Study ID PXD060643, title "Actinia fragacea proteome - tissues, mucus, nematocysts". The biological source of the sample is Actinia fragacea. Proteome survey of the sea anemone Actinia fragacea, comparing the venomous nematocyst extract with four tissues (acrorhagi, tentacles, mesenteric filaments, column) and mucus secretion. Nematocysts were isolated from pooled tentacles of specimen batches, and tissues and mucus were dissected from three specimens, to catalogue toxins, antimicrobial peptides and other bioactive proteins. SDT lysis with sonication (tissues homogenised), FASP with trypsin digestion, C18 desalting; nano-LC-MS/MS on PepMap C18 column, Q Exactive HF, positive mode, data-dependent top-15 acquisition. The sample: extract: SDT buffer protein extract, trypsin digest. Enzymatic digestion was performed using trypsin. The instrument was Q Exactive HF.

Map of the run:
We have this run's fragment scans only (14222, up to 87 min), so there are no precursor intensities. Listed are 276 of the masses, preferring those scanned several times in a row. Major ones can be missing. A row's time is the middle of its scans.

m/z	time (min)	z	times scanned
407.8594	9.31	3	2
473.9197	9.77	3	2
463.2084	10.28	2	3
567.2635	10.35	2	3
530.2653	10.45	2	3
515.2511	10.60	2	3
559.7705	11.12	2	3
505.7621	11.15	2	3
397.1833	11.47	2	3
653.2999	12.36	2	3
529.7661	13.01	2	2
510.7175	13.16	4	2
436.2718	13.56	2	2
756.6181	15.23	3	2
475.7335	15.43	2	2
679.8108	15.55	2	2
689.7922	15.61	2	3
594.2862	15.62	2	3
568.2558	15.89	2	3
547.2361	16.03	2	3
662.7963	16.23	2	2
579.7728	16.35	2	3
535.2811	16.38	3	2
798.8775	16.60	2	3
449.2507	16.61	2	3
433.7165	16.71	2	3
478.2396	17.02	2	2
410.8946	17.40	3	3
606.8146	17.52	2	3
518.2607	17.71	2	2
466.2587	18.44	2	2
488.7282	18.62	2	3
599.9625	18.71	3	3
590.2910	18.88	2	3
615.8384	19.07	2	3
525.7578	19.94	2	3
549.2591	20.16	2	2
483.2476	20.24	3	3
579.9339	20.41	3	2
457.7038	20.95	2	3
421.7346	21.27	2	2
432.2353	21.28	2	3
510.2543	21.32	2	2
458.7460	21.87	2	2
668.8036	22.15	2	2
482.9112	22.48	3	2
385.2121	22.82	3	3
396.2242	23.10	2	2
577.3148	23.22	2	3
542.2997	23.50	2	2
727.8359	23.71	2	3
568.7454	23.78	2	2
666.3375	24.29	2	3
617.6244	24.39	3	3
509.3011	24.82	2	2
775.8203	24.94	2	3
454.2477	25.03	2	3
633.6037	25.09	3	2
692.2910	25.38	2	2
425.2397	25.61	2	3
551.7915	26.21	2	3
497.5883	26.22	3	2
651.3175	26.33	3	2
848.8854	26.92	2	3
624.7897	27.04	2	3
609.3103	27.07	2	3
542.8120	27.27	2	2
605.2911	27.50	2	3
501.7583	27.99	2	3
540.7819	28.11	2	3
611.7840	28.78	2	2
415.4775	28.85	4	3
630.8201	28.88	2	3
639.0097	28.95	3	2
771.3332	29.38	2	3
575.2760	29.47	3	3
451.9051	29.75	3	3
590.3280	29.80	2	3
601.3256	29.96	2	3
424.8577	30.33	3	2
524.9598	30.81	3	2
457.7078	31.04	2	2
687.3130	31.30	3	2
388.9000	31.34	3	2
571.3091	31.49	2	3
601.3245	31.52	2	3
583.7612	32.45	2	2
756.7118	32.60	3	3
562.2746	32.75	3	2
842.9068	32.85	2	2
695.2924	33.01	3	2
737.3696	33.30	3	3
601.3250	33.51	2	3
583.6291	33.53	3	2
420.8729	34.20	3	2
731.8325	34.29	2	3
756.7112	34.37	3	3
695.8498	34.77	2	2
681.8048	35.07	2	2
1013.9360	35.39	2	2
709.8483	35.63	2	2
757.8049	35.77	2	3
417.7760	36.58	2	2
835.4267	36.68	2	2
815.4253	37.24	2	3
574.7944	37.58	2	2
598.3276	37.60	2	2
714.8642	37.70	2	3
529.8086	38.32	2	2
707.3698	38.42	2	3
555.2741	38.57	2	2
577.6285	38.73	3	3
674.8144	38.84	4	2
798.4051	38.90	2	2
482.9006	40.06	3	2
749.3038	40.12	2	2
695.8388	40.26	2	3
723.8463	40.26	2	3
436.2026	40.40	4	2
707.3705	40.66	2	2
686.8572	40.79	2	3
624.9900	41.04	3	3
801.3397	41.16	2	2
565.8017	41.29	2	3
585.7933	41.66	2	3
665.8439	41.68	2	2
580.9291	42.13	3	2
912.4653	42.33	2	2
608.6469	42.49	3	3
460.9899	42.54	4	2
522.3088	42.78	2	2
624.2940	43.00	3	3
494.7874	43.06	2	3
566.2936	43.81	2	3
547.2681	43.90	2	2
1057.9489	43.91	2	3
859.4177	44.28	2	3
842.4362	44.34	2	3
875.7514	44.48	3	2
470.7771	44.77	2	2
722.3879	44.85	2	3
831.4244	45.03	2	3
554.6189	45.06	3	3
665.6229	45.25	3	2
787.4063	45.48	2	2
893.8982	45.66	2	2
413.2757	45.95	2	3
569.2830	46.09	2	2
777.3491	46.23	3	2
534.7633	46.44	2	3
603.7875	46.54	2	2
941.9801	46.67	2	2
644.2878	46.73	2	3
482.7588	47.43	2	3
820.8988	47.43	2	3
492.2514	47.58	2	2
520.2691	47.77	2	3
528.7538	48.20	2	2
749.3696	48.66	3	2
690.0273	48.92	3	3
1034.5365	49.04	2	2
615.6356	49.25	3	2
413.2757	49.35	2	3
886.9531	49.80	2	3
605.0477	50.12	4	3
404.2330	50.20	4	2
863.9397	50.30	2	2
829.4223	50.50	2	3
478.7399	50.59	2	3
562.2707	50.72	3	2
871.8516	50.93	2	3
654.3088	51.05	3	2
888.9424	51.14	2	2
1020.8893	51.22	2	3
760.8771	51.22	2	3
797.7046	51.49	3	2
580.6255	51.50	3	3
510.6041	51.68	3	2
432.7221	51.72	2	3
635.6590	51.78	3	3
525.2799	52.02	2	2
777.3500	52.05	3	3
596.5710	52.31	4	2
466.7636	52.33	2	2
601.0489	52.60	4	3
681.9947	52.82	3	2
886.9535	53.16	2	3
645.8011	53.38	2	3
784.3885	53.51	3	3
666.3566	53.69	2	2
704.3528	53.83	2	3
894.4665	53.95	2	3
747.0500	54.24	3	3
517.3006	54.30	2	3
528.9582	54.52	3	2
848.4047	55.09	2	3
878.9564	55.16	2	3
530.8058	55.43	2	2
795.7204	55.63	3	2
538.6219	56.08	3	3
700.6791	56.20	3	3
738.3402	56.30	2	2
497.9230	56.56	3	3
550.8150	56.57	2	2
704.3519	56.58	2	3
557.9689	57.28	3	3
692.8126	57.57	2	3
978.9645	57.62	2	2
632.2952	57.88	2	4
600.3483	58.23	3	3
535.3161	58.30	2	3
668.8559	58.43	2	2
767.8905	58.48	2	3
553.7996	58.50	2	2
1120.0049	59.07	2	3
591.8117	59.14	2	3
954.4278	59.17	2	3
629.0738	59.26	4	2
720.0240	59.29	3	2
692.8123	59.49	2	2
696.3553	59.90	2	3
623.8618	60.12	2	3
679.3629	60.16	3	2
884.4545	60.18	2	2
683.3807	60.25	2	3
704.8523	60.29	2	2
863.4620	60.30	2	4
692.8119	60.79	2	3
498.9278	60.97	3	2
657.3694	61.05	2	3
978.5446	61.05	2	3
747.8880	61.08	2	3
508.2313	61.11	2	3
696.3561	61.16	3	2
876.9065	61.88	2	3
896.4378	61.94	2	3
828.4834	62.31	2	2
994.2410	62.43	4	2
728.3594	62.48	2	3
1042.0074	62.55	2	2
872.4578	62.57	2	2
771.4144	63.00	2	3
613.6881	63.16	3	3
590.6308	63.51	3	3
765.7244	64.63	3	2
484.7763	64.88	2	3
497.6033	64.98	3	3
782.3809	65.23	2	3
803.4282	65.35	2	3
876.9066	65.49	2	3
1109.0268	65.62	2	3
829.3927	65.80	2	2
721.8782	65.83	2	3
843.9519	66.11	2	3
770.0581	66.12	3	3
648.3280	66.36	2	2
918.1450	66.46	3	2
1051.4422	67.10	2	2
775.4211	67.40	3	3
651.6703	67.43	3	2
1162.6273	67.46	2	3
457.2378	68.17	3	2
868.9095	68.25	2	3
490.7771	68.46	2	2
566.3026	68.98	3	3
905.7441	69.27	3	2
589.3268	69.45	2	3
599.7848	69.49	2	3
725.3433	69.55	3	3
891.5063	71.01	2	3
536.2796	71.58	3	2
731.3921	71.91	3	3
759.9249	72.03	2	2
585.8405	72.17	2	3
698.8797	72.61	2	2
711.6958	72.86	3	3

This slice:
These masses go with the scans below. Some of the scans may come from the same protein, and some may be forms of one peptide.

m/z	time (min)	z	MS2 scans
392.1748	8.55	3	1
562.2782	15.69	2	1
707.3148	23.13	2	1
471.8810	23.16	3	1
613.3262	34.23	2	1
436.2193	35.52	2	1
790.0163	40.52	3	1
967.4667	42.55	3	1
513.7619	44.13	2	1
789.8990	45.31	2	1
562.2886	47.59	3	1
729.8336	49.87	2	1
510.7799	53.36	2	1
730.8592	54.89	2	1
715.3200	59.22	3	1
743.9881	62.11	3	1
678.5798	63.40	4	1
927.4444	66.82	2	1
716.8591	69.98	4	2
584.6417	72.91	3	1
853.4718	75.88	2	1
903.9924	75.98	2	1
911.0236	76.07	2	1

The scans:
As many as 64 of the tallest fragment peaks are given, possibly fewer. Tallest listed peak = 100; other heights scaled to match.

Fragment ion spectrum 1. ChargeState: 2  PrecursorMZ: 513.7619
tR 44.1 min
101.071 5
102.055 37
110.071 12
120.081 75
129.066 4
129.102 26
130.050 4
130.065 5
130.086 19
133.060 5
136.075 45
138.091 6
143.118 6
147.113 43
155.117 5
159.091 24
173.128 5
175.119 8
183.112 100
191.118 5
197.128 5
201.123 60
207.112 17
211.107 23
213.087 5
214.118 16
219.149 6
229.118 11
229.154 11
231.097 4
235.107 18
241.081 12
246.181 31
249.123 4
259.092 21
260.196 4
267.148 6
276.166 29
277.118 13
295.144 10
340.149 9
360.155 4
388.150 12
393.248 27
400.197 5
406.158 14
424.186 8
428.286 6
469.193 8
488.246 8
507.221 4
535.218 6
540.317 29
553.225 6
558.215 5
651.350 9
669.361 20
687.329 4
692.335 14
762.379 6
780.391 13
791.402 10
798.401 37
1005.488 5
Marked peaks: a1 at 102.055 | imm(F) at 120.081 | y1-H2O at 129.102 | y1-NH3 at 130.086 | y1 at 147.113 | a2 at 201.123 | b2-H2O at 211.107 | b2 at 229.118 | y2-NH3 at 229.154 | int EE-CO at 231.097 | int EE-H2O at 241.081 | y2 at 246.181 | int EF-CO at 249.123 | int EE at 259.092 | int FF-CO at 267.148 | int EF at 277.118 | int FF at 295.144 | b3-H2O at 340.149 | int EEF-H2O at 388.150 | y3 at 393.248 | int EEF at 406.158 | int EFF at 424.186 | b4-H2O at 469.193 | y4 at 540.317 | int EEFF at 553.225 | y5-H2O at 651.350 | y5 at 669.361 | y6-H2O at 780.391 | y6 at 798.401
Likeliest peptide: EVEEFFVK (0.99)
Protein: Aminopeptidase (LOC116307796, A0A6P8J852, Actinia tenebrosa)

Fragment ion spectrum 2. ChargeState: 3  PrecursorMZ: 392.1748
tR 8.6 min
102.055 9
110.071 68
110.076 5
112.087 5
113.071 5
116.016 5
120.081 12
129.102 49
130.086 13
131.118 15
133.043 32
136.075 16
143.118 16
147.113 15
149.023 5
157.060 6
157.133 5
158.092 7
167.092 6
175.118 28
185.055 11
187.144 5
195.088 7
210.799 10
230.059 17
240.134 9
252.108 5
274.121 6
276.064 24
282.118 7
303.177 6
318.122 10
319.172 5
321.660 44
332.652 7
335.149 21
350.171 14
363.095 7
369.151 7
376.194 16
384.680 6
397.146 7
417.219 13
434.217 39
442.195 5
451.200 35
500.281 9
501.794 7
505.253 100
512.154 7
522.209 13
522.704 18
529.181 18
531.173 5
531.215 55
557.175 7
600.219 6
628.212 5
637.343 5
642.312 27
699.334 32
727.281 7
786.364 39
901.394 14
Marked peaks: imm(H) at 110.071 | imm(R-NH3) at 112.087 | imm(C(cam)) at 133.043 | y1-NH3 at 158.092 | int GH-CO at 167.092 | y1 at 175.118 | int GH at 195.088 | b2 at 274.121 | int C(+57.02)D at 276.064 | int SGH at 282.118 | y2-NH3 at 318.122 | y5 2+ at 321.660 | y2 at 335.149 | y6 2+ at 350.171 | int C(+57.02)DS at 363.095 | y7-H2O 2+ at 384.680 | int DSGH at 397.146 | y3 at 434.217 | y8-H2O 2+ at 442.195 | y8 2+ at 451.200 | y4 at 505.253 | y9-H2O 2+ at 522.209 | y9-NH3 2+ at 522.704 | y9 2+ at 531.215 | y5 at 642.312 | y6 at 699.334 | y7 at 786.364 | y8 at 901.394
Likeliest peptide: IC(+57.02)DSGHAVC(+57.02)R (0.99)
Protein: RING-type E3 ubiquitin transferase (LOC116299449, A0A6P8I7J7, Actinia tenebrosa)

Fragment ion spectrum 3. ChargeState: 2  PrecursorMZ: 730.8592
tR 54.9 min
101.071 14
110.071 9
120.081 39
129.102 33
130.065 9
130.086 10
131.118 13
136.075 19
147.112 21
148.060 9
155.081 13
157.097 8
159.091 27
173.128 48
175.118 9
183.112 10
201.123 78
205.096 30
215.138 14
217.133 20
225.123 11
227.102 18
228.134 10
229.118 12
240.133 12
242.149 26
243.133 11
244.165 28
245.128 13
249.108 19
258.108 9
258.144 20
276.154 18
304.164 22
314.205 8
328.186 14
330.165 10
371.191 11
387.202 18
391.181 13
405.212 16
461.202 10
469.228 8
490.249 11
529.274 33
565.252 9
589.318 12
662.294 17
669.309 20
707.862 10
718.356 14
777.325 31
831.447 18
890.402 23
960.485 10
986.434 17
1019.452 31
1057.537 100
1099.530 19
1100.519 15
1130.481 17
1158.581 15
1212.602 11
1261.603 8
Marked peaks: imm(Q) at 101.071 | y1-H2O at 129.102 | y1-NH3 at 130.086 | y1 at 147.112 | a2 at 173.128 | b2-H2O at 183.112 | b2 at 201.123 | y2-H2O at 258.144 | y2 at 276.154 | b3 at 314.205 | int LQE at 371.191 | y3 at 391.181 | y4 at 490.249 | y10-H2O 2+ at 565.252 | y6 at 662.294 | y7 at 777.325 | y8 at 890.402 | y9 at 1019.452 | y10-NH3 at 1130.481
Likeliest peptide: SLLQEIDGDVDEK (0.99)
Protein: Uncharacterized protein LOC116301912 (LOC116301912, A0A6P8IJM4, Actinia tenebrosa)

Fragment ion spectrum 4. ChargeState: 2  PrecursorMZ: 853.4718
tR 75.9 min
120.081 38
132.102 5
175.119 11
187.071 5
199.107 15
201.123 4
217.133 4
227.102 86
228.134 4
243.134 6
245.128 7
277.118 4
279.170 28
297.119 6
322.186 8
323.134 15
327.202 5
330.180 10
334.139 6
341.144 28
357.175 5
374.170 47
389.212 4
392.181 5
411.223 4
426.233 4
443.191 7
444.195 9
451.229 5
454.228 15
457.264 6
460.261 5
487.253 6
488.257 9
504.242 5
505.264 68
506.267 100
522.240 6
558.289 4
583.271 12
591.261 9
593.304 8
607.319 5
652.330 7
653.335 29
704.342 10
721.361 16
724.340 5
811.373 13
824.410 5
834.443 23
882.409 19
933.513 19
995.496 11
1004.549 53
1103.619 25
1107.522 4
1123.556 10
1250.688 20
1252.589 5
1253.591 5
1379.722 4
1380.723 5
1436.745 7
Marked peaks: imm(F) at 120.081 | y1 at 175.119 | int GLG at 228.134 | y2 at 322.186 | b4 at 327.202 | int GEF at 334.139 | int GLGE at 357.175 | y3 at 451.229 | y5 at 607.319 | y6 at 721.361 | y7 at 834.443 | y8 at 933.513 | y9 at 1004.549 | y10 at 1103.619 | y11 at 1250.688 | y12 at 1379.722 | y12 13C at 1380.723 | y13 at 1436.745
Likeliest peptide: VGLGEFVAVLNGVEFR (0.90)
Protein: Uncharacterized protein LOC116306312 (LOC116306312, A0A6P8J3P4, Actinia tenebrosa)

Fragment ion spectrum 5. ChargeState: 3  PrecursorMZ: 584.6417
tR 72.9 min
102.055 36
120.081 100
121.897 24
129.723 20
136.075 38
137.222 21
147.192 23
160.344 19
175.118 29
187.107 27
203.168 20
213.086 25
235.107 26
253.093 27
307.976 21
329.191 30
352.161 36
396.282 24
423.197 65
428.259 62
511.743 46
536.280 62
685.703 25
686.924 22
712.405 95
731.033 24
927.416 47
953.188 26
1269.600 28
Marked peaks: imm(E) at 102.055 | imm(F) at 120.081 | y1 at 175.118 | b2 at 253.093 | y3 at 329.191 | b3 at 352.161 | b4 at 423.197 | y4 at 428.259 | b9-H2O 2+ at 511.743 | b5 at 536.280 | y7 at 712.405 | b8 at 927.416
Likeliest peptide: DHVAIFDELGNLVGPR (0.99)
Protein: Uncharacterized protein LOC116291235 (LOC116291235, A0A6P8HNI1, Actinia tenebrosa)

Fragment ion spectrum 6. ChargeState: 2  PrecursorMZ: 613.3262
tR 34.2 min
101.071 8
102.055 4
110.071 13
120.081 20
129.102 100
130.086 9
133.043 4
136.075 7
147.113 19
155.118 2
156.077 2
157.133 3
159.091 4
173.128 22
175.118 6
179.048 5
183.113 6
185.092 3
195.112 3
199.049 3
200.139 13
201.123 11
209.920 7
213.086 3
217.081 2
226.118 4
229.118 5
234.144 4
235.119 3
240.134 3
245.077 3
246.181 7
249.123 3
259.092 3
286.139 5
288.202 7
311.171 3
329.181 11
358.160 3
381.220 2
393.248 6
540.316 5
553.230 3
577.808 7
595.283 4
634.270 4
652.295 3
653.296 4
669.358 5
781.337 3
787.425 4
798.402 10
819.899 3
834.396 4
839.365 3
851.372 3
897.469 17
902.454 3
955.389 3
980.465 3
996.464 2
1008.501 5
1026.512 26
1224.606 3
Compared with scan 1, the neutral mass is about 199.13 Da heavier. The peaks in common include that scan's y1, y2, y3, y4, y5 and y6.
Marked peaks: imm(E) at 102.055 | imm(F) at 120.081 | y1-H2O at 129.102 | y1-NH3 at 130.086 | y1 at 147.113 | b2-NH3 at 183.113 | b2 at 200.139 | y2 at 246.181 | b3-H2O at 311.171 | b3 at 329.181 | int EVE at 358.160 | y3 at 393.248 | y4 at 540.316 | int EEFF at 553.230 | y9 2+ at 577.808 | y5 at 669.358 | y6 at 798.402 | y7 at 897.469 | b8 at 980.465 | y8-H2O at 1008.501 | y8 at 1026.512
Likeliest peptide: AKEVEEFFVK (0.99)
Protein: Aminopeptidase (LOC116307796, A0A6P8J852, Actinia tenebrosa)

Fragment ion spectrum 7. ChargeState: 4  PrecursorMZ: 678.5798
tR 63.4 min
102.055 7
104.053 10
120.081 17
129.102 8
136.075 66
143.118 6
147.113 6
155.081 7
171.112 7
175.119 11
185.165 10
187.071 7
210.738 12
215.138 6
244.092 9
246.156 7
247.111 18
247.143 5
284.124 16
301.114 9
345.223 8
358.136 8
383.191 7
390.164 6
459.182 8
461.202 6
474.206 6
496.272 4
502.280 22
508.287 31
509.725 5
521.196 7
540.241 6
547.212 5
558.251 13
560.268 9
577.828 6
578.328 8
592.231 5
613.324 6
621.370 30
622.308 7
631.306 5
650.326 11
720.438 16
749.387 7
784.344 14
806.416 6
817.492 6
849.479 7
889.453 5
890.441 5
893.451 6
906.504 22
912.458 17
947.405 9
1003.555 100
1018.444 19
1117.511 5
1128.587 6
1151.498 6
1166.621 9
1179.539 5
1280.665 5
Marked peaks: imm(E) at 102.055 | imm(Y) at 136.075 | int AV-CO at 143.118 | int PG at 155.081 | int AV at 171.112 | y1 at 175.119 | int GE at 187.071 | int EN at 244.092 | y2 at 246.156 | int PGE at 284.124 | int N(+0.98)GQ at 301.114 | y3 at 345.223 | int GGEN at 358.136 | int PGEV at 383.191 | int PEY at 390.164 | b5 at 459.182 | int PEYA at 461.202 | int PGEVL at 496.272 | y9 2+ at 502.280 | y4 at 508.287 | b6-H2O at 540.241 | b6 at 558.251 | int PEYAV at 560.268 | y5 at 621.370 | int PEYAVA at 631.306 | y6 at 720.438 | b8 at 784.344 | y7 at 849.479 | y8 at 906.504 | b9 at 947.405 | y9 at 1003.555 | b10 at 1018.444 | b11 at 1117.511 | y10 at 1166.621 | y11 at 1280.665
Likeliest peptide: ASN(+0.98)GQVPEYAVAGGENYPGEVLYVAR (0.85); alternatively ASNGQ(+0.98)VPEYAVAGGENYPGEVLYVAR (0.05)
Protein: Natterin-4-like (LOC116306141, A0A6P8IY19, Actinia tenebrosa)

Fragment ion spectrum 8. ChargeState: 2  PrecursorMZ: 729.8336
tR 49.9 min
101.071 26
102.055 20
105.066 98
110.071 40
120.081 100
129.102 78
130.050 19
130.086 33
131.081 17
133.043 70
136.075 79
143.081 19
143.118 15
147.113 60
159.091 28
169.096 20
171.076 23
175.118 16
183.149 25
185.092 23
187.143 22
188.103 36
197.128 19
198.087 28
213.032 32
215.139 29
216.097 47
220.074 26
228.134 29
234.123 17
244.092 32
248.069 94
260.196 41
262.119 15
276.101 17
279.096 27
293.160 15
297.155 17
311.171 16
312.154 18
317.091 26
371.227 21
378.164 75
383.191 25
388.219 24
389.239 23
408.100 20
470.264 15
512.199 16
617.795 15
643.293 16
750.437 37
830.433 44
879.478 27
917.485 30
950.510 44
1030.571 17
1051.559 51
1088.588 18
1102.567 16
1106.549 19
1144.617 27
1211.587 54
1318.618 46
Marked peaks: imm(E) at 102.055 | imm(F) at 120.081 | y1-H2O at 129.102 | y1-NH3 at 130.086 | imm(C(cam)) at 133.043 | y1 at 147.113 | a2 at 220.074 | b2 at 248.069 | y2 at 260.196 | y3-H2O at 371.227 | int EFT at 378.164 | y3 at 389.239 | b3 at 408.100 | y6 at 750.437 | y7 at 879.478 | y8 at 950.510 | y9 at 1051.559 | y10 at 1211.587
Likeliest peptide: SC(+57.02)C(+57.02)TAEFTIELK (0.99)
Protein: Folate receptor gamma-like (LOC116300011, A0A6P8IER8, Actinia tenebrosa)

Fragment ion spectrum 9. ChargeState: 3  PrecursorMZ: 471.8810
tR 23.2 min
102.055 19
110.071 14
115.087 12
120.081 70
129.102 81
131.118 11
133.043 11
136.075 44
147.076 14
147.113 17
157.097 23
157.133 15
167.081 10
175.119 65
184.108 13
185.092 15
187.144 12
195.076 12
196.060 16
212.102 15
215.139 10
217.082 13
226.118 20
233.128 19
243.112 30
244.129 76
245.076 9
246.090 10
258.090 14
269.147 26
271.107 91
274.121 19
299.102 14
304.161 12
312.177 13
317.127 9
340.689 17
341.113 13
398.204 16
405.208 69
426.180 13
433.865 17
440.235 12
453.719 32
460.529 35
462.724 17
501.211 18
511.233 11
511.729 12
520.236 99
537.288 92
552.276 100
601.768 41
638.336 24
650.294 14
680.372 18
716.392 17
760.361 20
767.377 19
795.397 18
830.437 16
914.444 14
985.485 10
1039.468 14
Marked peaks: imm(E) at 102.055 | imm(F) at 120.081 | imm(Y) at 136.075 | y1 at 175.119 | a2 at 184.108 | b2-NH3 at 195.076 | b2 at 212.102 | int DE-CO at 217.082 | int DK at 244.129 | int DE at 245.076 | y2 at 304.161 | y5 2+ at 340.689 | y6 2+ at 398.204 | y3 at 405.208 | y10 3+ at 433.865 | y7-H2O 2+ at 453.719 | y7 2+ at 462.724 | y8-H2O 2+ at 511.233 | y8-NH3 2+ at 511.729 | y8 2+ at 520.236 | y4 at 552.276 | y9 2+ at 601.768 | y10 2+ at 650.294 | y5 at 680.372 | y6 at 795.397 | y8 at 1039.468
Likeliest peptide: NPYDEDKFTER (0.99)
Protein: Uncharacterized protein LOC116306312 (LOC116306312, A0A6P8J3P4, Actinia tenebrosa)

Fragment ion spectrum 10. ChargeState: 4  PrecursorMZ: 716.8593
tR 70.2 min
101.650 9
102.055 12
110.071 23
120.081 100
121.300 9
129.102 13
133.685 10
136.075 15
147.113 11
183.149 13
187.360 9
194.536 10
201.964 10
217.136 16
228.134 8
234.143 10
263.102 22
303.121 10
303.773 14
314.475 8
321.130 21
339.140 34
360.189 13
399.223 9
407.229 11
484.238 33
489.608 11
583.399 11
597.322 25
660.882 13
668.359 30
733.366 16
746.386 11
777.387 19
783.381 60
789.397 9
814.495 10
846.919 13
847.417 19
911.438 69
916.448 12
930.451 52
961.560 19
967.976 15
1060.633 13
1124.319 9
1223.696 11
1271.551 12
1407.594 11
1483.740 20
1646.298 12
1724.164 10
Marked peaks: imm(E) at 102.055 | imm(H) at 110.071 | imm(F) at 120.081 | y1-H2O at 129.102 | imm(Y) at 136.075 | y1 at 147.113 | y2 at 234.143 | int FD at 263.102 | b3-H2O at 321.130 | b3 at 339.140 | y4 at 484.238 | y5 at 597.322 | y6 at 668.359 | b7 at 777.387 | y7 at 783.381 | b15 2+ at 789.397 | b16 2+ at 846.919 | b16 2+ 13C at 847.417 | b17 2+ at 911.438 | y8 at 930.451 | b18 2+ at 967.976
Likeliest peptide: NSHPIEVPVGHPAEIDEIFDAISYSK (0.90)
Protein: Aminopeptidase (LOC116307796, A0A6P8J852, Actinia tenebrosa)

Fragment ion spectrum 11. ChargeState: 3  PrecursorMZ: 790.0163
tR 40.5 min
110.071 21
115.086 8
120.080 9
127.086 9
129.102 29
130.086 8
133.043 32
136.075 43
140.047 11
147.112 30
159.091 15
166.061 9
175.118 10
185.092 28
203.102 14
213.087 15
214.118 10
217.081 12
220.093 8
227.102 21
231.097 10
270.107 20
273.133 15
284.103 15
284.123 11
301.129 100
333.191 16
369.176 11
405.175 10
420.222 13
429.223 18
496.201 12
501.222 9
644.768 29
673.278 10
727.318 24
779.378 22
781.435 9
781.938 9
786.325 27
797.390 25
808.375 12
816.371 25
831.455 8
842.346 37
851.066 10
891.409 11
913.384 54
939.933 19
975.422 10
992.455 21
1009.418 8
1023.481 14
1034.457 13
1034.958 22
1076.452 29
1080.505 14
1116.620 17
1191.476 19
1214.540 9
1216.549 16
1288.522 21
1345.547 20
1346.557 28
Marked peaks: imm(H) at 110.071 | imm(F) at 120.080 | y1-H2O at 129.102 | y1-NH3 at 130.086 | imm(C(cam)) at 133.043 | imm(Y) at 136.075 | y1 at 147.112 | imm(W) at 159.091 | int PS at 185.092 | int PD at 213.087 | int PE at 227.102 | int GPD at 270.107 | a2 at 273.133 | int PEG at 284.123 | b2 at 301.129 | y2 at 333.191 | int PSPS at 369.176 | y3 at 420.222 | b3 at 429.223 | int PEGPD at 496.201 | y10 2+ at 644.768 | y11 2+ at 673.278 | y5 at 727.318 | b7-H2O at 779.378 | y13 2+ at 786.325 | b7 at 797.390 | y6 at 842.346 | y7 at 913.384 | b18-H2O 2+ at 1009.418 | b9 at 1023.481 | y18 2+ at 1034.457 | y18 2+ 13C at 1034.958 | y8 at 1076.452 | b10 at 1080.505 | y9 at 1191.476 | y10 at 1288.522 | y11 at 1345.547 | y11 13C at 1346.557
Likeliest peptide: YHKPSPSPEGPDYADC(+57.02)FSWK (0.99)
Protein: Folate receptor gamma-like (LOC116300011, A0A6P8IER8, Actinia tenebrosa)

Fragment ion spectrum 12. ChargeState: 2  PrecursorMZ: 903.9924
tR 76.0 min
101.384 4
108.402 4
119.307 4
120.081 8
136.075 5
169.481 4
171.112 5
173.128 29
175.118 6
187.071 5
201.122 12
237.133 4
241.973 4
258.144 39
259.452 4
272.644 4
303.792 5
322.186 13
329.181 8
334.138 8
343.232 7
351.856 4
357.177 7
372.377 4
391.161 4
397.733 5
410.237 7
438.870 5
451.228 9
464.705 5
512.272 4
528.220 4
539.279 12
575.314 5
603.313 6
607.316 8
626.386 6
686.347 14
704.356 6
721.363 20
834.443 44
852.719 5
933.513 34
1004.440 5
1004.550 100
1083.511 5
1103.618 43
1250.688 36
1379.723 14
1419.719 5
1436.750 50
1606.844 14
Compared with scan 4, the neutral mass is about 101.04 Da heavier. The peaks in common include scan 4's y6, y7, y8, y9, y10, y11, y12 and y13.
Marked peaks: imm(F) at 120.081 | int GL at 171.112 | a2 at 173.128 | y1 at 175.118 | int GE at 187.071 | b2 at 201.122 | b3 at 258.144 | y2 at 322.186 | int GEF at 334.138 | int GLGE at 357.177 | b5-H2O at 410.237 | y3 at 451.228 | b6-H2O at 539.279 | y5 at 607.316 | b7-H2O at 686.347 | b7 at 704.356 | y6 at 721.363 | y7 at 834.443 | y8 at 933.513 | y9 at 1004.550 | y10 at 1103.618 | y11 at 1250.688 | y12 at 1379.723 | y13-NH3 at 1419.719 | y13 at 1436.750 | y15 at 1606.844
Likeliest peptide: TVGLGEFVAVLNGVEFR (0.99)
Protein: Uncharacterized protein LOC116306312 (LOC116306312, A0A6P8J3P4, Actinia tenebrosa)

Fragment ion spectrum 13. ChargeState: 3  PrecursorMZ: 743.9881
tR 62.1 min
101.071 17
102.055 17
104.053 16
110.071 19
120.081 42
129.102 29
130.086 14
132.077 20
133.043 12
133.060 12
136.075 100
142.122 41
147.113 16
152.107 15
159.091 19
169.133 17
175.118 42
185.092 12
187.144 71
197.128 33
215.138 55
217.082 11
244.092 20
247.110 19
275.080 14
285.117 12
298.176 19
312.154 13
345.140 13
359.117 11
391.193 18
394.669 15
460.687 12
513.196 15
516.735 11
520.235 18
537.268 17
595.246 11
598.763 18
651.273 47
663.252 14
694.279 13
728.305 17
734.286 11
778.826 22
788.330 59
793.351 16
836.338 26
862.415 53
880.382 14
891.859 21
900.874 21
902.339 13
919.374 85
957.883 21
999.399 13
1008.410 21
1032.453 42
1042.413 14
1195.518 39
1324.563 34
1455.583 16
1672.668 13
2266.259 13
Marked peaks: imm(Q) at 101.071 | imm(E) at 102.055 | imm(M) at 104.053 | imm(H) at 110.071 | imm(Y) at 136.075 | y1 at 175.118 | a2 at 187.144 | b2-H2O at 197.128 | b2 at 215.138 | int TD at 217.082 | int DQ at 244.092 | b3-H2O at 298.176 | int TDQ at 345.140 | int DQD at 359.117 | y3 at 391.193 | y6 2+ at 394.669 | y8 2+ at 516.735 | y4 at 520.235 | y5 at 651.273 | y11 2+ at 728.305 | y12 2+ at 778.826 | y6 at 788.330 | y13 2+ at 836.338 | y14-NH3 2+ at 891.859 | y7-NH3 at 902.339 | y7 at 919.374 | y15 2+ at 957.883 | y16-H2O 2+ at 999.399 | y16 2+ at 1008.410 | y8 at 1032.453 | y9 at 1195.518 | y10 at 1324.563 | y11 at 1455.583
Likeliest peptide: LTTDQDTMEYIMHMETDR (0.99)
Protein: THAP domain-containing protein 4-like (LOC116291169, A0A6P8HNA9, Actinia tenebrosa)

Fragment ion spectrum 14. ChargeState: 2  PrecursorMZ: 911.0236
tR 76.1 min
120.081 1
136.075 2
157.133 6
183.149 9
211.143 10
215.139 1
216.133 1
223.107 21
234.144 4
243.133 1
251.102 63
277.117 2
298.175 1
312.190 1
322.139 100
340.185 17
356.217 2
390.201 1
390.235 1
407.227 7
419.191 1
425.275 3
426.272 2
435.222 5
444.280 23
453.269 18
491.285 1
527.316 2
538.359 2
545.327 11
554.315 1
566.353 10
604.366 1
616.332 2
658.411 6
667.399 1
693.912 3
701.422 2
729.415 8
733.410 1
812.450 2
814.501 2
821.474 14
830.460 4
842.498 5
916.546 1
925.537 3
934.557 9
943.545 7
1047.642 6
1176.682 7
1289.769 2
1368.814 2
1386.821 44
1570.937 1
Marked peaks: imm(Y) at 136.075 | int IP-CO at 183.149 | int IP at 211.143 | int LT at 215.139 | y2-H2O at 216.133 | a2 at 223.107 | y2 at 234.144 | int LE at 243.133 | b2 at 251.102 | int PLS at 298.175 | int LTP at 312.190 | b3 at 322.139 | int PLE at 340.185 | int LEI at 356.217 | int IIY at 390.235 | a4 at 407.227 | int LTPL at 425.275 | y4-H2O at 426.272 | b4 at 435.222 | y4 at 444.280 | int IPLE at 453.269 | int IYLT at 491.285 | y5-H2O at 527.316 | y5 at 545.327 | int PLEII at 566.353 | y6 at 658.411 | y12 2+ at 693.912 | int PLEIIY at 729.415 | y7 at 821.474 | y8-H2O at 916.546 | y8 at 934.557 | y9 at 1047.642 | y10 at 1176.682 | y11 at 1289.769 | y12-H2O at 1368.814 | y12 at 1386.821 | y14 at 1570.937
Likeliest peptide: SYAIPLEIIYLTPLSK (0.99)
Protein: Uncharacterized protein LOC116306312 (LOC116306312, A0A6P8J3P4, Actinia tenebrosa)

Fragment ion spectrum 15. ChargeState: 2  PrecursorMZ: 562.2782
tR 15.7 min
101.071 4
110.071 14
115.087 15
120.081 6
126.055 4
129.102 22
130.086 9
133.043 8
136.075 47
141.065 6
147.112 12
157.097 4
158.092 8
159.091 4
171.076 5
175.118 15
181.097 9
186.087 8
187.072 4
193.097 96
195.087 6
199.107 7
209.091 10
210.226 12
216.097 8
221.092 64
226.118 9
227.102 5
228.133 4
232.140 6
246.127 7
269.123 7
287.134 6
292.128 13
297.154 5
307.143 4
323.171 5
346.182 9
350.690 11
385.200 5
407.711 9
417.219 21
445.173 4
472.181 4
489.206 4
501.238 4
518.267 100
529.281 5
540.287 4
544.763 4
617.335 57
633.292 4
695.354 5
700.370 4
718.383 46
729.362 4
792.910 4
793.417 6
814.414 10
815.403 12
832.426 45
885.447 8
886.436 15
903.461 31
Marked peaks: imm(Y) at 136.075 | y1-NH3 at 158.092 | y1 at 175.118 | int AN at 186.087 | a2 at 193.097 | int NT at 216.097 | b2 at 221.092 | y2 at 232.140 | int ANT-H2O at 269.123 | int ANT at 287.134 | b3 at 292.128 | y3 at 346.182 | y7-H2O 2+ at 350.690 | y8-H2O 2+ at 407.711 | y4 at 417.219 | b5-H2O at 489.206 | y5-NH3 at 501.238 | y5 at 518.267 | y6 at 617.335 | y7-H2O at 700.370 | y7 at 718.383 | y8-H2O at 814.414 | y8-NH3 at 815.403 | y8 at 832.426 | y9-H2O at 885.447 | y9-NH3 at 886.436 | y9 at 903.461
Likeliest peptide: GYANTVTANGR (0.99)
Protein: Uncharacterized protein LOC116306312 (LOC116306312, A0A6P8J3P4, Actinia tenebrosa)

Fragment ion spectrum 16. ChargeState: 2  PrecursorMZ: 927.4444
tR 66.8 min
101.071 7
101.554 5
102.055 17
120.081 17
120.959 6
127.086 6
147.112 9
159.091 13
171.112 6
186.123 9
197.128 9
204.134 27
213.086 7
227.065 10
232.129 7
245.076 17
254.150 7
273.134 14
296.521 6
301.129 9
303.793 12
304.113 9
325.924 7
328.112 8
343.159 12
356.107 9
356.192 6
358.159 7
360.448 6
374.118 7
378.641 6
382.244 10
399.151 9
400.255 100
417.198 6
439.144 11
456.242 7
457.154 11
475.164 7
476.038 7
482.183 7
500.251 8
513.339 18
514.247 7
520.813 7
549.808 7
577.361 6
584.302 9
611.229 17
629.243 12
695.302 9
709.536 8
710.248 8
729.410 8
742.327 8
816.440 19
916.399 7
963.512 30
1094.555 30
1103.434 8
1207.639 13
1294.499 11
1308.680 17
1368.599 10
Marked peaks: a1 at 102.055 | imm(F) at 120.081 | y1 at 147.112 | y2-H2O at 186.123 | int PV at 197.128 | y2 at 204.134 | b2-H2O at 227.065 | b2 at 245.076 | int PVG at 254.150 | int SSE at 304.113 | b3-H2O at 356.107 | b3 at 374.118 | y4-H2O at 382.244 | y4 at 400.255 | int SSEL at 417.198 | b4-H2O at 457.154 | b4 at 475.164 | y5 at 513.339 | b6-H2O at 629.243 | y7 at 729.410 | b7-H2O at 742.327 | y8 at 816.440 | y9 at 963.512 | y10 at 1094.555 | y11 at 1207.639 | y12 at 1308.680
Likeliest peptide: EDETATLMFSSELPVGK (0.99)
Protein: Aminopeptidase (LOC116307796, A0A6P8J852, Actinia tenebrosa)

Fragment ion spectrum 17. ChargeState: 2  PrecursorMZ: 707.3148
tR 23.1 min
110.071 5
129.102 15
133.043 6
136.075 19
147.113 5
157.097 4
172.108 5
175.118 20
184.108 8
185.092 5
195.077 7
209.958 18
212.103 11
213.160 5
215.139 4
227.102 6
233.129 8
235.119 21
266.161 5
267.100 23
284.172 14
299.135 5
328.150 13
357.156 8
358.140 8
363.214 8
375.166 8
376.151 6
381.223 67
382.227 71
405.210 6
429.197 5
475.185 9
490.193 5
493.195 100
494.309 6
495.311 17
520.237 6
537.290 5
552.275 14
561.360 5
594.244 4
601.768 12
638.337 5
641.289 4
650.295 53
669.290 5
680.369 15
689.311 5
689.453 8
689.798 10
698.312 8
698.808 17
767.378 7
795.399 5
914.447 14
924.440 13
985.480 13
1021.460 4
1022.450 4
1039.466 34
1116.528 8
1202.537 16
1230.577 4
Same neutral mass as scan 9, at another charge and at about the same time. The peaks in common include that scan's y3, y4, y5, y6, y8, y8 2+, y9 2+ and y10 2+.
Marked peaks: imm(Y) at 136.075 | y1 at 175.118 | a2 at 184.108 | b2-NH3 at 195.077 | b2 at 212.103 | b3-H2O at 357.156 | b3-NH3 at 358.140 | b3 at 375.166 | int PYD at 376.151 | y3 at 405.210 | b4 at 490.193 | y8 2+ at 520.237 | y4 at 552.275 | y9 2+ at 601.768 | y10-H2O 2+ at 641.289 | y10 2+ at 650.295 | y5 at 680.369 | p-H2O 2+ at 698.312 | p-NH3 2+ at 698.808 | y6 at 795.399 | y7 at 924.440 | y8-H2O at 1021.460 | y8-NH3 at 1022.450 | y8 at 1039.466 | y9 at 1202.537
Likeliest peptide: NPYDEDKFTER (0.99)
Protein: Uncharacterized protein LOC116306312 (LOC116306312, A0A6P8J3P4, Actinia tenebrosa)

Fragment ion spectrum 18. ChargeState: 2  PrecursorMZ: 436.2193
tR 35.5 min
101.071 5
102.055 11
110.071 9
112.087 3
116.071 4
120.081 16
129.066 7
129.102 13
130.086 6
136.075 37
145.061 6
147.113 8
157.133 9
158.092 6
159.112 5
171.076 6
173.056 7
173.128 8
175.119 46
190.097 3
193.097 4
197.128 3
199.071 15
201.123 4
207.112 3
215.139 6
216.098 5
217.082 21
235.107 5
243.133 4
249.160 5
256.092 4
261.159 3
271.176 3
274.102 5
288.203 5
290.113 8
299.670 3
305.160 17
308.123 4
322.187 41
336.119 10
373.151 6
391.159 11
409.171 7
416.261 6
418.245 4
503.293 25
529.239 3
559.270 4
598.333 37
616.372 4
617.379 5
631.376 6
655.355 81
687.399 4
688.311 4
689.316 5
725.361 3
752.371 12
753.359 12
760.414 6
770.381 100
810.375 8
Marked peaks: imm(R-NH3) at 112.087 | imm(F) at 120.081 | imm(Y) at 136.075 | int N(+0.98)G-CO at 145.061 | y1-NH3 at 158.092 | int N(+0.98)G at 173.056 | y1 at 175.119 | b2-H2O at 199.071 | b2 at 217.082 | b3-H2O at 256.092 | int IF at 261.159 | b3 at 274.102 | y4 2+ at 299.670 | y2-NH3 at 305.160 | y2 at 322.187 | int N(+0.98)GY at 336.119 | y3-NH3 at 418.245 | y4 at 598.333 | y5 at 655.355 | y6-NH3 at 753.359 | y6 at 770.381
Likeliest peptide: TN(+0.98)GYIFR (0.99)
Protein: Uncharacterized protein LOC116306312 (LOC116306312, A0A6P8J3P4, Actinia tenebrosa)

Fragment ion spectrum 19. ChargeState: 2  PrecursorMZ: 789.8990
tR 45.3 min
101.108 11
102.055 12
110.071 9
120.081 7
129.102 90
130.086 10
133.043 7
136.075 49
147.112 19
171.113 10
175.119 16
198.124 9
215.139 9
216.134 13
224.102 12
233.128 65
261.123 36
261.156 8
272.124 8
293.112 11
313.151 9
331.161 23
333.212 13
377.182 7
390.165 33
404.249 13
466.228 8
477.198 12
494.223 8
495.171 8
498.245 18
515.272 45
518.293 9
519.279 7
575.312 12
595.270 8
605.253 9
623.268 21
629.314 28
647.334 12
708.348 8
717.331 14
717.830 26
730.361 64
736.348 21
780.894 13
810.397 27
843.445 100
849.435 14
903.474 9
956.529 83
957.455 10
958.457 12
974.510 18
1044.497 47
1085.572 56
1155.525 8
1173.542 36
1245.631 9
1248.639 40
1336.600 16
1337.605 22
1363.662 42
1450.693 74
Marked peaks: imm(E) at 102.055 | imm(Y) at 136.075 | y1 at 175.119 | int TNP at 313.151 | y4-NH3 at 498.245 | y4 at 515.272 | int YEIL at 519.279 | y5 at 629.314 | y6 at 730.361 | p-H2O 2+ at 780.894 | y7 at 843.445 | y8 at 956.529 | y9 at 1085.572 | y10 at 1248.639
Likeliest peptide: RSSYEILTNPGWR (0.90)
Protein: Natterin-4-like (LOC116306141, A0A6P8IY19, Actinia tenebrosa)

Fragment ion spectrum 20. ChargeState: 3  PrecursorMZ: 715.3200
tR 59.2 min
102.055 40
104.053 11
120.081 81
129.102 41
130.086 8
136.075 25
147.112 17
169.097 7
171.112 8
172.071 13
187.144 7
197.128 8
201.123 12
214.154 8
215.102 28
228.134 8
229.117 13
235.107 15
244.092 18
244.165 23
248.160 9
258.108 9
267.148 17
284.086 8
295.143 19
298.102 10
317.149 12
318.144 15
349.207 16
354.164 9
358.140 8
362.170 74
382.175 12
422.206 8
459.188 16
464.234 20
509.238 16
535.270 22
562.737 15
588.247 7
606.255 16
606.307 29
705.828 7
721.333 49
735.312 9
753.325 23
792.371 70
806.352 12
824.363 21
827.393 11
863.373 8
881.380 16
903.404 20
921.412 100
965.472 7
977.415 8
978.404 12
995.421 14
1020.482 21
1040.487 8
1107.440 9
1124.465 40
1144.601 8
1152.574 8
Marked peaks: imm(E) at 102.055 | imm(M) at 104.053 | imm(F) at 120.081 | y1-H2O at 129.102 | y1-NH3 at 130.086 | y1 at 147.112 | a2 at 171.112 | int GN at 172.071 | int EV-CO at 201.123 | int EV at 229.117 | int NE at 244.092 | y2 at 248.160 | int ADA at 258.108 | y6-NH3 2+ at 295.143 | y3 at 349.207 | int PME at 358.140 | b4 at 459.188 | y4 at 464.234 | y5 at 535.270 | b5-H2O at 588.247 | b5 at 606.255 | y6 at 606.307 | y7 at 721.333 | b6-H2O at 735.312 | b6 at 753.325 | y8 at 792.371 | b7-H2O at 806.352 | b7 at 824.363 | b8-H2O at 863.373 | b8 at 881.380 | y9-H2O at 903.404 | y9 at 921.412 | b9-H2O at 977.415 | b9-NH3 at 978.404 | b9 at 995.421 | y10 at 1020.482 | b10-NH3 at 1107.440 | b10 at 1124.465
Likeliest peptide: TPMEFFAGNEVEADAADTTK (0.98)
Protein: Uncharacterized protein LOC116306312 (LOC116306312, A0A6P8J3P4, Actinia tenebrosa)

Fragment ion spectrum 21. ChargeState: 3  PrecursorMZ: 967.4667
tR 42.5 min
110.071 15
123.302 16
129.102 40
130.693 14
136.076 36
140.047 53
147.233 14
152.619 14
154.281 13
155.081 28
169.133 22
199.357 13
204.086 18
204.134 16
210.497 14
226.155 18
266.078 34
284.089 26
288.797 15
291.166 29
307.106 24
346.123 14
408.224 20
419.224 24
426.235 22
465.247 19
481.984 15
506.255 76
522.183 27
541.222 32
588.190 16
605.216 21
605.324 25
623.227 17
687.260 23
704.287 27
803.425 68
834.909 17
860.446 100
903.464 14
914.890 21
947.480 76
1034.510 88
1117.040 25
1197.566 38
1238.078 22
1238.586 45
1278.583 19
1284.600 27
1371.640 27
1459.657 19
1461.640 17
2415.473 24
Marked peaks: y1-H2O at 129.102 | imm(Y) at 136.076 | b2-H2O at 155.081 | y2 at 204.134 | int KP at 226.155 | y3 at 291.166 | b5-H2O at 408.224 | y5 at 419.224 | b5 at 426.235 | b6-H2O at 465.247 | y6 at 506.255 | y7 at 605.324 | y9 at 803.425 | y10 at 860.446 | y11 at 947.480 | y12 at 1034.510 | y13 at 1197.566 | y26 2+ at 1238.078 | y26 2+ 13C at 1238.586 | y14 at 1284.600 | y15 at 1371.640
Likeliest peptide: ATGPVGADFKPLSSNSSSYSSGPTVSGASGK (0.90)
Protein: BUB3-interacting and GLEBS motif-containing protein ZNF207-like (LOC116304245, A0A6P8IRP3, Actinia tenebrosa)

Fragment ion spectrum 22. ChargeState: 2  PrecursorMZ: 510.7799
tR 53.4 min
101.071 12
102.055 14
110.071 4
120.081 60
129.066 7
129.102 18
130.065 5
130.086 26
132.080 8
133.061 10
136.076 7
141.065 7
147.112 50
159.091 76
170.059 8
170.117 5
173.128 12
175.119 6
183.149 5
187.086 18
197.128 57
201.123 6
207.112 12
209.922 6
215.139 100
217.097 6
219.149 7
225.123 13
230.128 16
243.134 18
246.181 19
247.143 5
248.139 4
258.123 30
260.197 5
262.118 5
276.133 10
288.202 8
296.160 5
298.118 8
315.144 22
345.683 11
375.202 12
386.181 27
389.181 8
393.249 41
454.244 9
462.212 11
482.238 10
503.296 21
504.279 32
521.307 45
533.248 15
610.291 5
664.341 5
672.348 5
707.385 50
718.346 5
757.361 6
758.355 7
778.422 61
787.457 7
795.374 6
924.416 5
Marked peaks: imm(Q) at 101.071 | a1 at 102.055 | imm(F) at 120.081 | y1-H2O at 129.102 | y1-NH3 at 130.086 | y1 at 147.112 | imm(W) at 159.091 | a2 at 215.139 | int FV-CO at 219.149 | b2-H2O at 225.123 | int AW-CO at 230.128 | b2 at 243.134 | y2 at 246.181 | int FV at 247.143 | int QF-CO at 248.139 | int AW at 258.123 | int QF at 276.133 | b3-H2O at 296.160 | int WQ at 315.144 | y5-NH3 2+ at 345.683 | int QFV at 375.202 | int AWQ at 386.181 | y3 at 393.249 | int WQF at 462.212 | b4-H2O at 482.238 | y4-H2O at 503.296 | y4-NH3 at 504.279 | y4 at 521.307 | int AWQF at 533.248 | b5-H2O at 610.291 | y5 at 707.385 | b6-H2O at 757.361 | b6-NH3 at 758.355 | y6 at 778.422
Likeliest peptide: ELAWQFVK (0.99)
Protein: Aminopeptidase (LOC116307796, A0A6P8J852, Actinia tenebrosa)

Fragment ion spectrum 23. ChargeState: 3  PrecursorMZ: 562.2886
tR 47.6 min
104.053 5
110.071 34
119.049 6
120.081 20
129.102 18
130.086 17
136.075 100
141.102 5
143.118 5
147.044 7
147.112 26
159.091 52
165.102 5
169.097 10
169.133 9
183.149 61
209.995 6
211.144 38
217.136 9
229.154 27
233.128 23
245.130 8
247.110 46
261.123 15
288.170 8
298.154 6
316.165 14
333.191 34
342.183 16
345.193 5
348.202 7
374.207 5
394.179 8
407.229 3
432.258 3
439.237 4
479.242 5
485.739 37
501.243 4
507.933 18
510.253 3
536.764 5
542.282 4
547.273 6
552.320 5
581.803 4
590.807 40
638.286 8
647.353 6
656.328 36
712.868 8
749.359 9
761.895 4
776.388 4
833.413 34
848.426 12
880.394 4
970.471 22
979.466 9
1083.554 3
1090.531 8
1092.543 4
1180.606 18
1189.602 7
Marked peaks: imm(M) at 104.053 | imm(H) at 110.071 | y1-H2O at 129.102 | y1-NH3 at 130.086 | imm(Y) at 136.075 | y1 at 147.112 | imm(W) at 159.091 | int PI-CO at 183.149 | int PI at 211.144 | int IM-CO at 217.136 | a2 at 233.128 | int IM at 245.130 | b2 at 261.123 | y2-NH3 at 316.165 | y2 at 333.191 | int PIM at 342.183 | int PIH at 348.202 | b3 at 374.207 | y3 at 432.258 | int PIMP at 439.237 | int MPIH at 479.242 | y9 2+ at 485.739 | y14 3+ at 507.933 | y10 2+ at 542.282 | int PIMPI at 552.320 | y11-H2O 2+ at 581.803 | y11 2+ at 590.807 | y6 at 647.353 | y12 2+ at 656.328 | y13 2+ at 712.868 | y7 at 776.388 | y8 at 833.413 | y9 at 970.471 | y10 at 1083.554 | y11 at 1180.606
Likeliest peptide: YPIMPIHGEGSAVWK (0.99)
Protein: Uncharacterized protein LOC116306312 (LOC116306312, A0A6P8J3P4, Actinia tenebrosa)

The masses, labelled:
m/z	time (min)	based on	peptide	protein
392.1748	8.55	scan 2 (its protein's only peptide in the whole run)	IC(+57.02)DSGHAVC(+57.02)R	RING-type E3 ubiquitin transferase (A0A6P8I7J7) (rests on one peptide)
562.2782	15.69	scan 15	GYANTVTANGR	Uncharacterized protein LOC116306312 (A0A6P8J3P4)
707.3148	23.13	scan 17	NPYDEDKFTER	Uncharacterized protein LOC116306312 (A0A6P8J3P4)
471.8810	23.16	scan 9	NPYDEDKFTER	Uncharacterized protein LOC116306312 (A0A6P8J3P4)
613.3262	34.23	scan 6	AKEVEEFFVK	Aminopeptidase (A0A6P8J852)
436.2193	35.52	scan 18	TN(+0.98)GYIFR	Uncharacterized protein LOC116306312 (A0A6P8J3P4)
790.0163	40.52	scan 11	YHKPSPSPEGPDYADC(+57.02)FSWK	Folate receptor gamma-like (A0A6P8IER8)
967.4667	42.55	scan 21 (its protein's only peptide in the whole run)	ATGPVGADFKPLSSNSSSYSSGPTVSGASGK	BUB3-interacting and GLEBS motif-containing protein ZNF207-like (A0A6P8IRP3) (rests on one peptide)
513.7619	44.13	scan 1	EVEEFFVK	Aminopeptidase (A0A6P8J852)
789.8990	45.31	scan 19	RSSYEILTNPGWR	Natterin-4-like (A0A6P8IY19)
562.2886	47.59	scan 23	YPIMPIHGEGSAVWK	Uncharacterized protein LOC116306312 (A0A6P8J3P4)
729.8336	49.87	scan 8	SC(+57.02)C(+57.02)TAEFTIELK	Folate receptor gamma-like (A0A6P8IER8)
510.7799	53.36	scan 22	ELAWQFVK	Aminopeptidase (A0A6P8J852)
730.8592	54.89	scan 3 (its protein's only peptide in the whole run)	SLLQEIDGDVDEK	Uncharacterized protein LOC116301912 (A0A6P8IJM4) (rests on one peptide)
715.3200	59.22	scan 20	TPMEFFAGNEVEADAADTTK	Uncharacterized protein LOC116306312 (A0A6P8J3P4)
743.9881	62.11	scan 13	LTTDQDTMEYIMHMETDR	THAP domain-containing protein 4-like (A0A6P8HNA9)
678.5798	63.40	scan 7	ASN(+0.98)GQVPEYAVAGGENYPGEVLYVAR (site uncertain)	Natterin-4-like (A0A6P8IY19)
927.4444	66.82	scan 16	EDETATLMFSSELPVGK	Aminopeptidase (A0A6P8J852)
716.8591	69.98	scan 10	NSHPIEVPVGHPAEIDEIFDAISYSK	Aminopeptidase (A0A6P8J852)
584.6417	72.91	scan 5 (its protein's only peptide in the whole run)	DHVAIFDELGNLVGPR	Uncharacterized protein LOC116291235 (A0A6P8HNI1) (rests on one peptide)
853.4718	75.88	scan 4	VGLGEFVAVLNGVEFR	Uncharacterized protein LOC116306312 (A0A6P8J3P4)
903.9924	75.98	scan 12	TVGLGEFVAVLNGVEFR	Uncharacterized protein LOC116306312 (A0A6P8J3P4)
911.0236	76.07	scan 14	SYAIPLEIIYLTPLSK	Uncharacterized protein LOC116306312 (A0A6P8J3P4)

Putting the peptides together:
- Scans 1, 6, 10, 16 and 22: 5 peptides of Aminopeptidase (LOC116307796, A0A6P8J852, Actinia tenebrosa). These scans cover residues 124-140, 413-438, 821-828 and 861-870 of its 910 residues.
- Scans 4, 9, 12, 14, 15, 17, 18, 20 and 23: 8 peptides of Uncharacterized protein LOC116306312 (LOC116306312, A0A6P8J3P4, Actinia tenebrosa). These scans cover residues 116-132, 325-335, 448-463, 478-488, 509-528, 565-579 and 593-599 of its 705 residues.
- Scans 7 and 19: 2 peptides of Natterin-4-like (LOC116306141, A0A6P8IY19, Actinia tenebrosa). These scans cover residues 32-57 and 87-99 of its 204 residues.
- Scans 8 and 11: 2 peptides of Folate receptor gamma-like (LOC116300011, A0A6P8IER8, Actinia tenebrosa). These scans cover residues 37-56 and 59-70 of its 237 residues.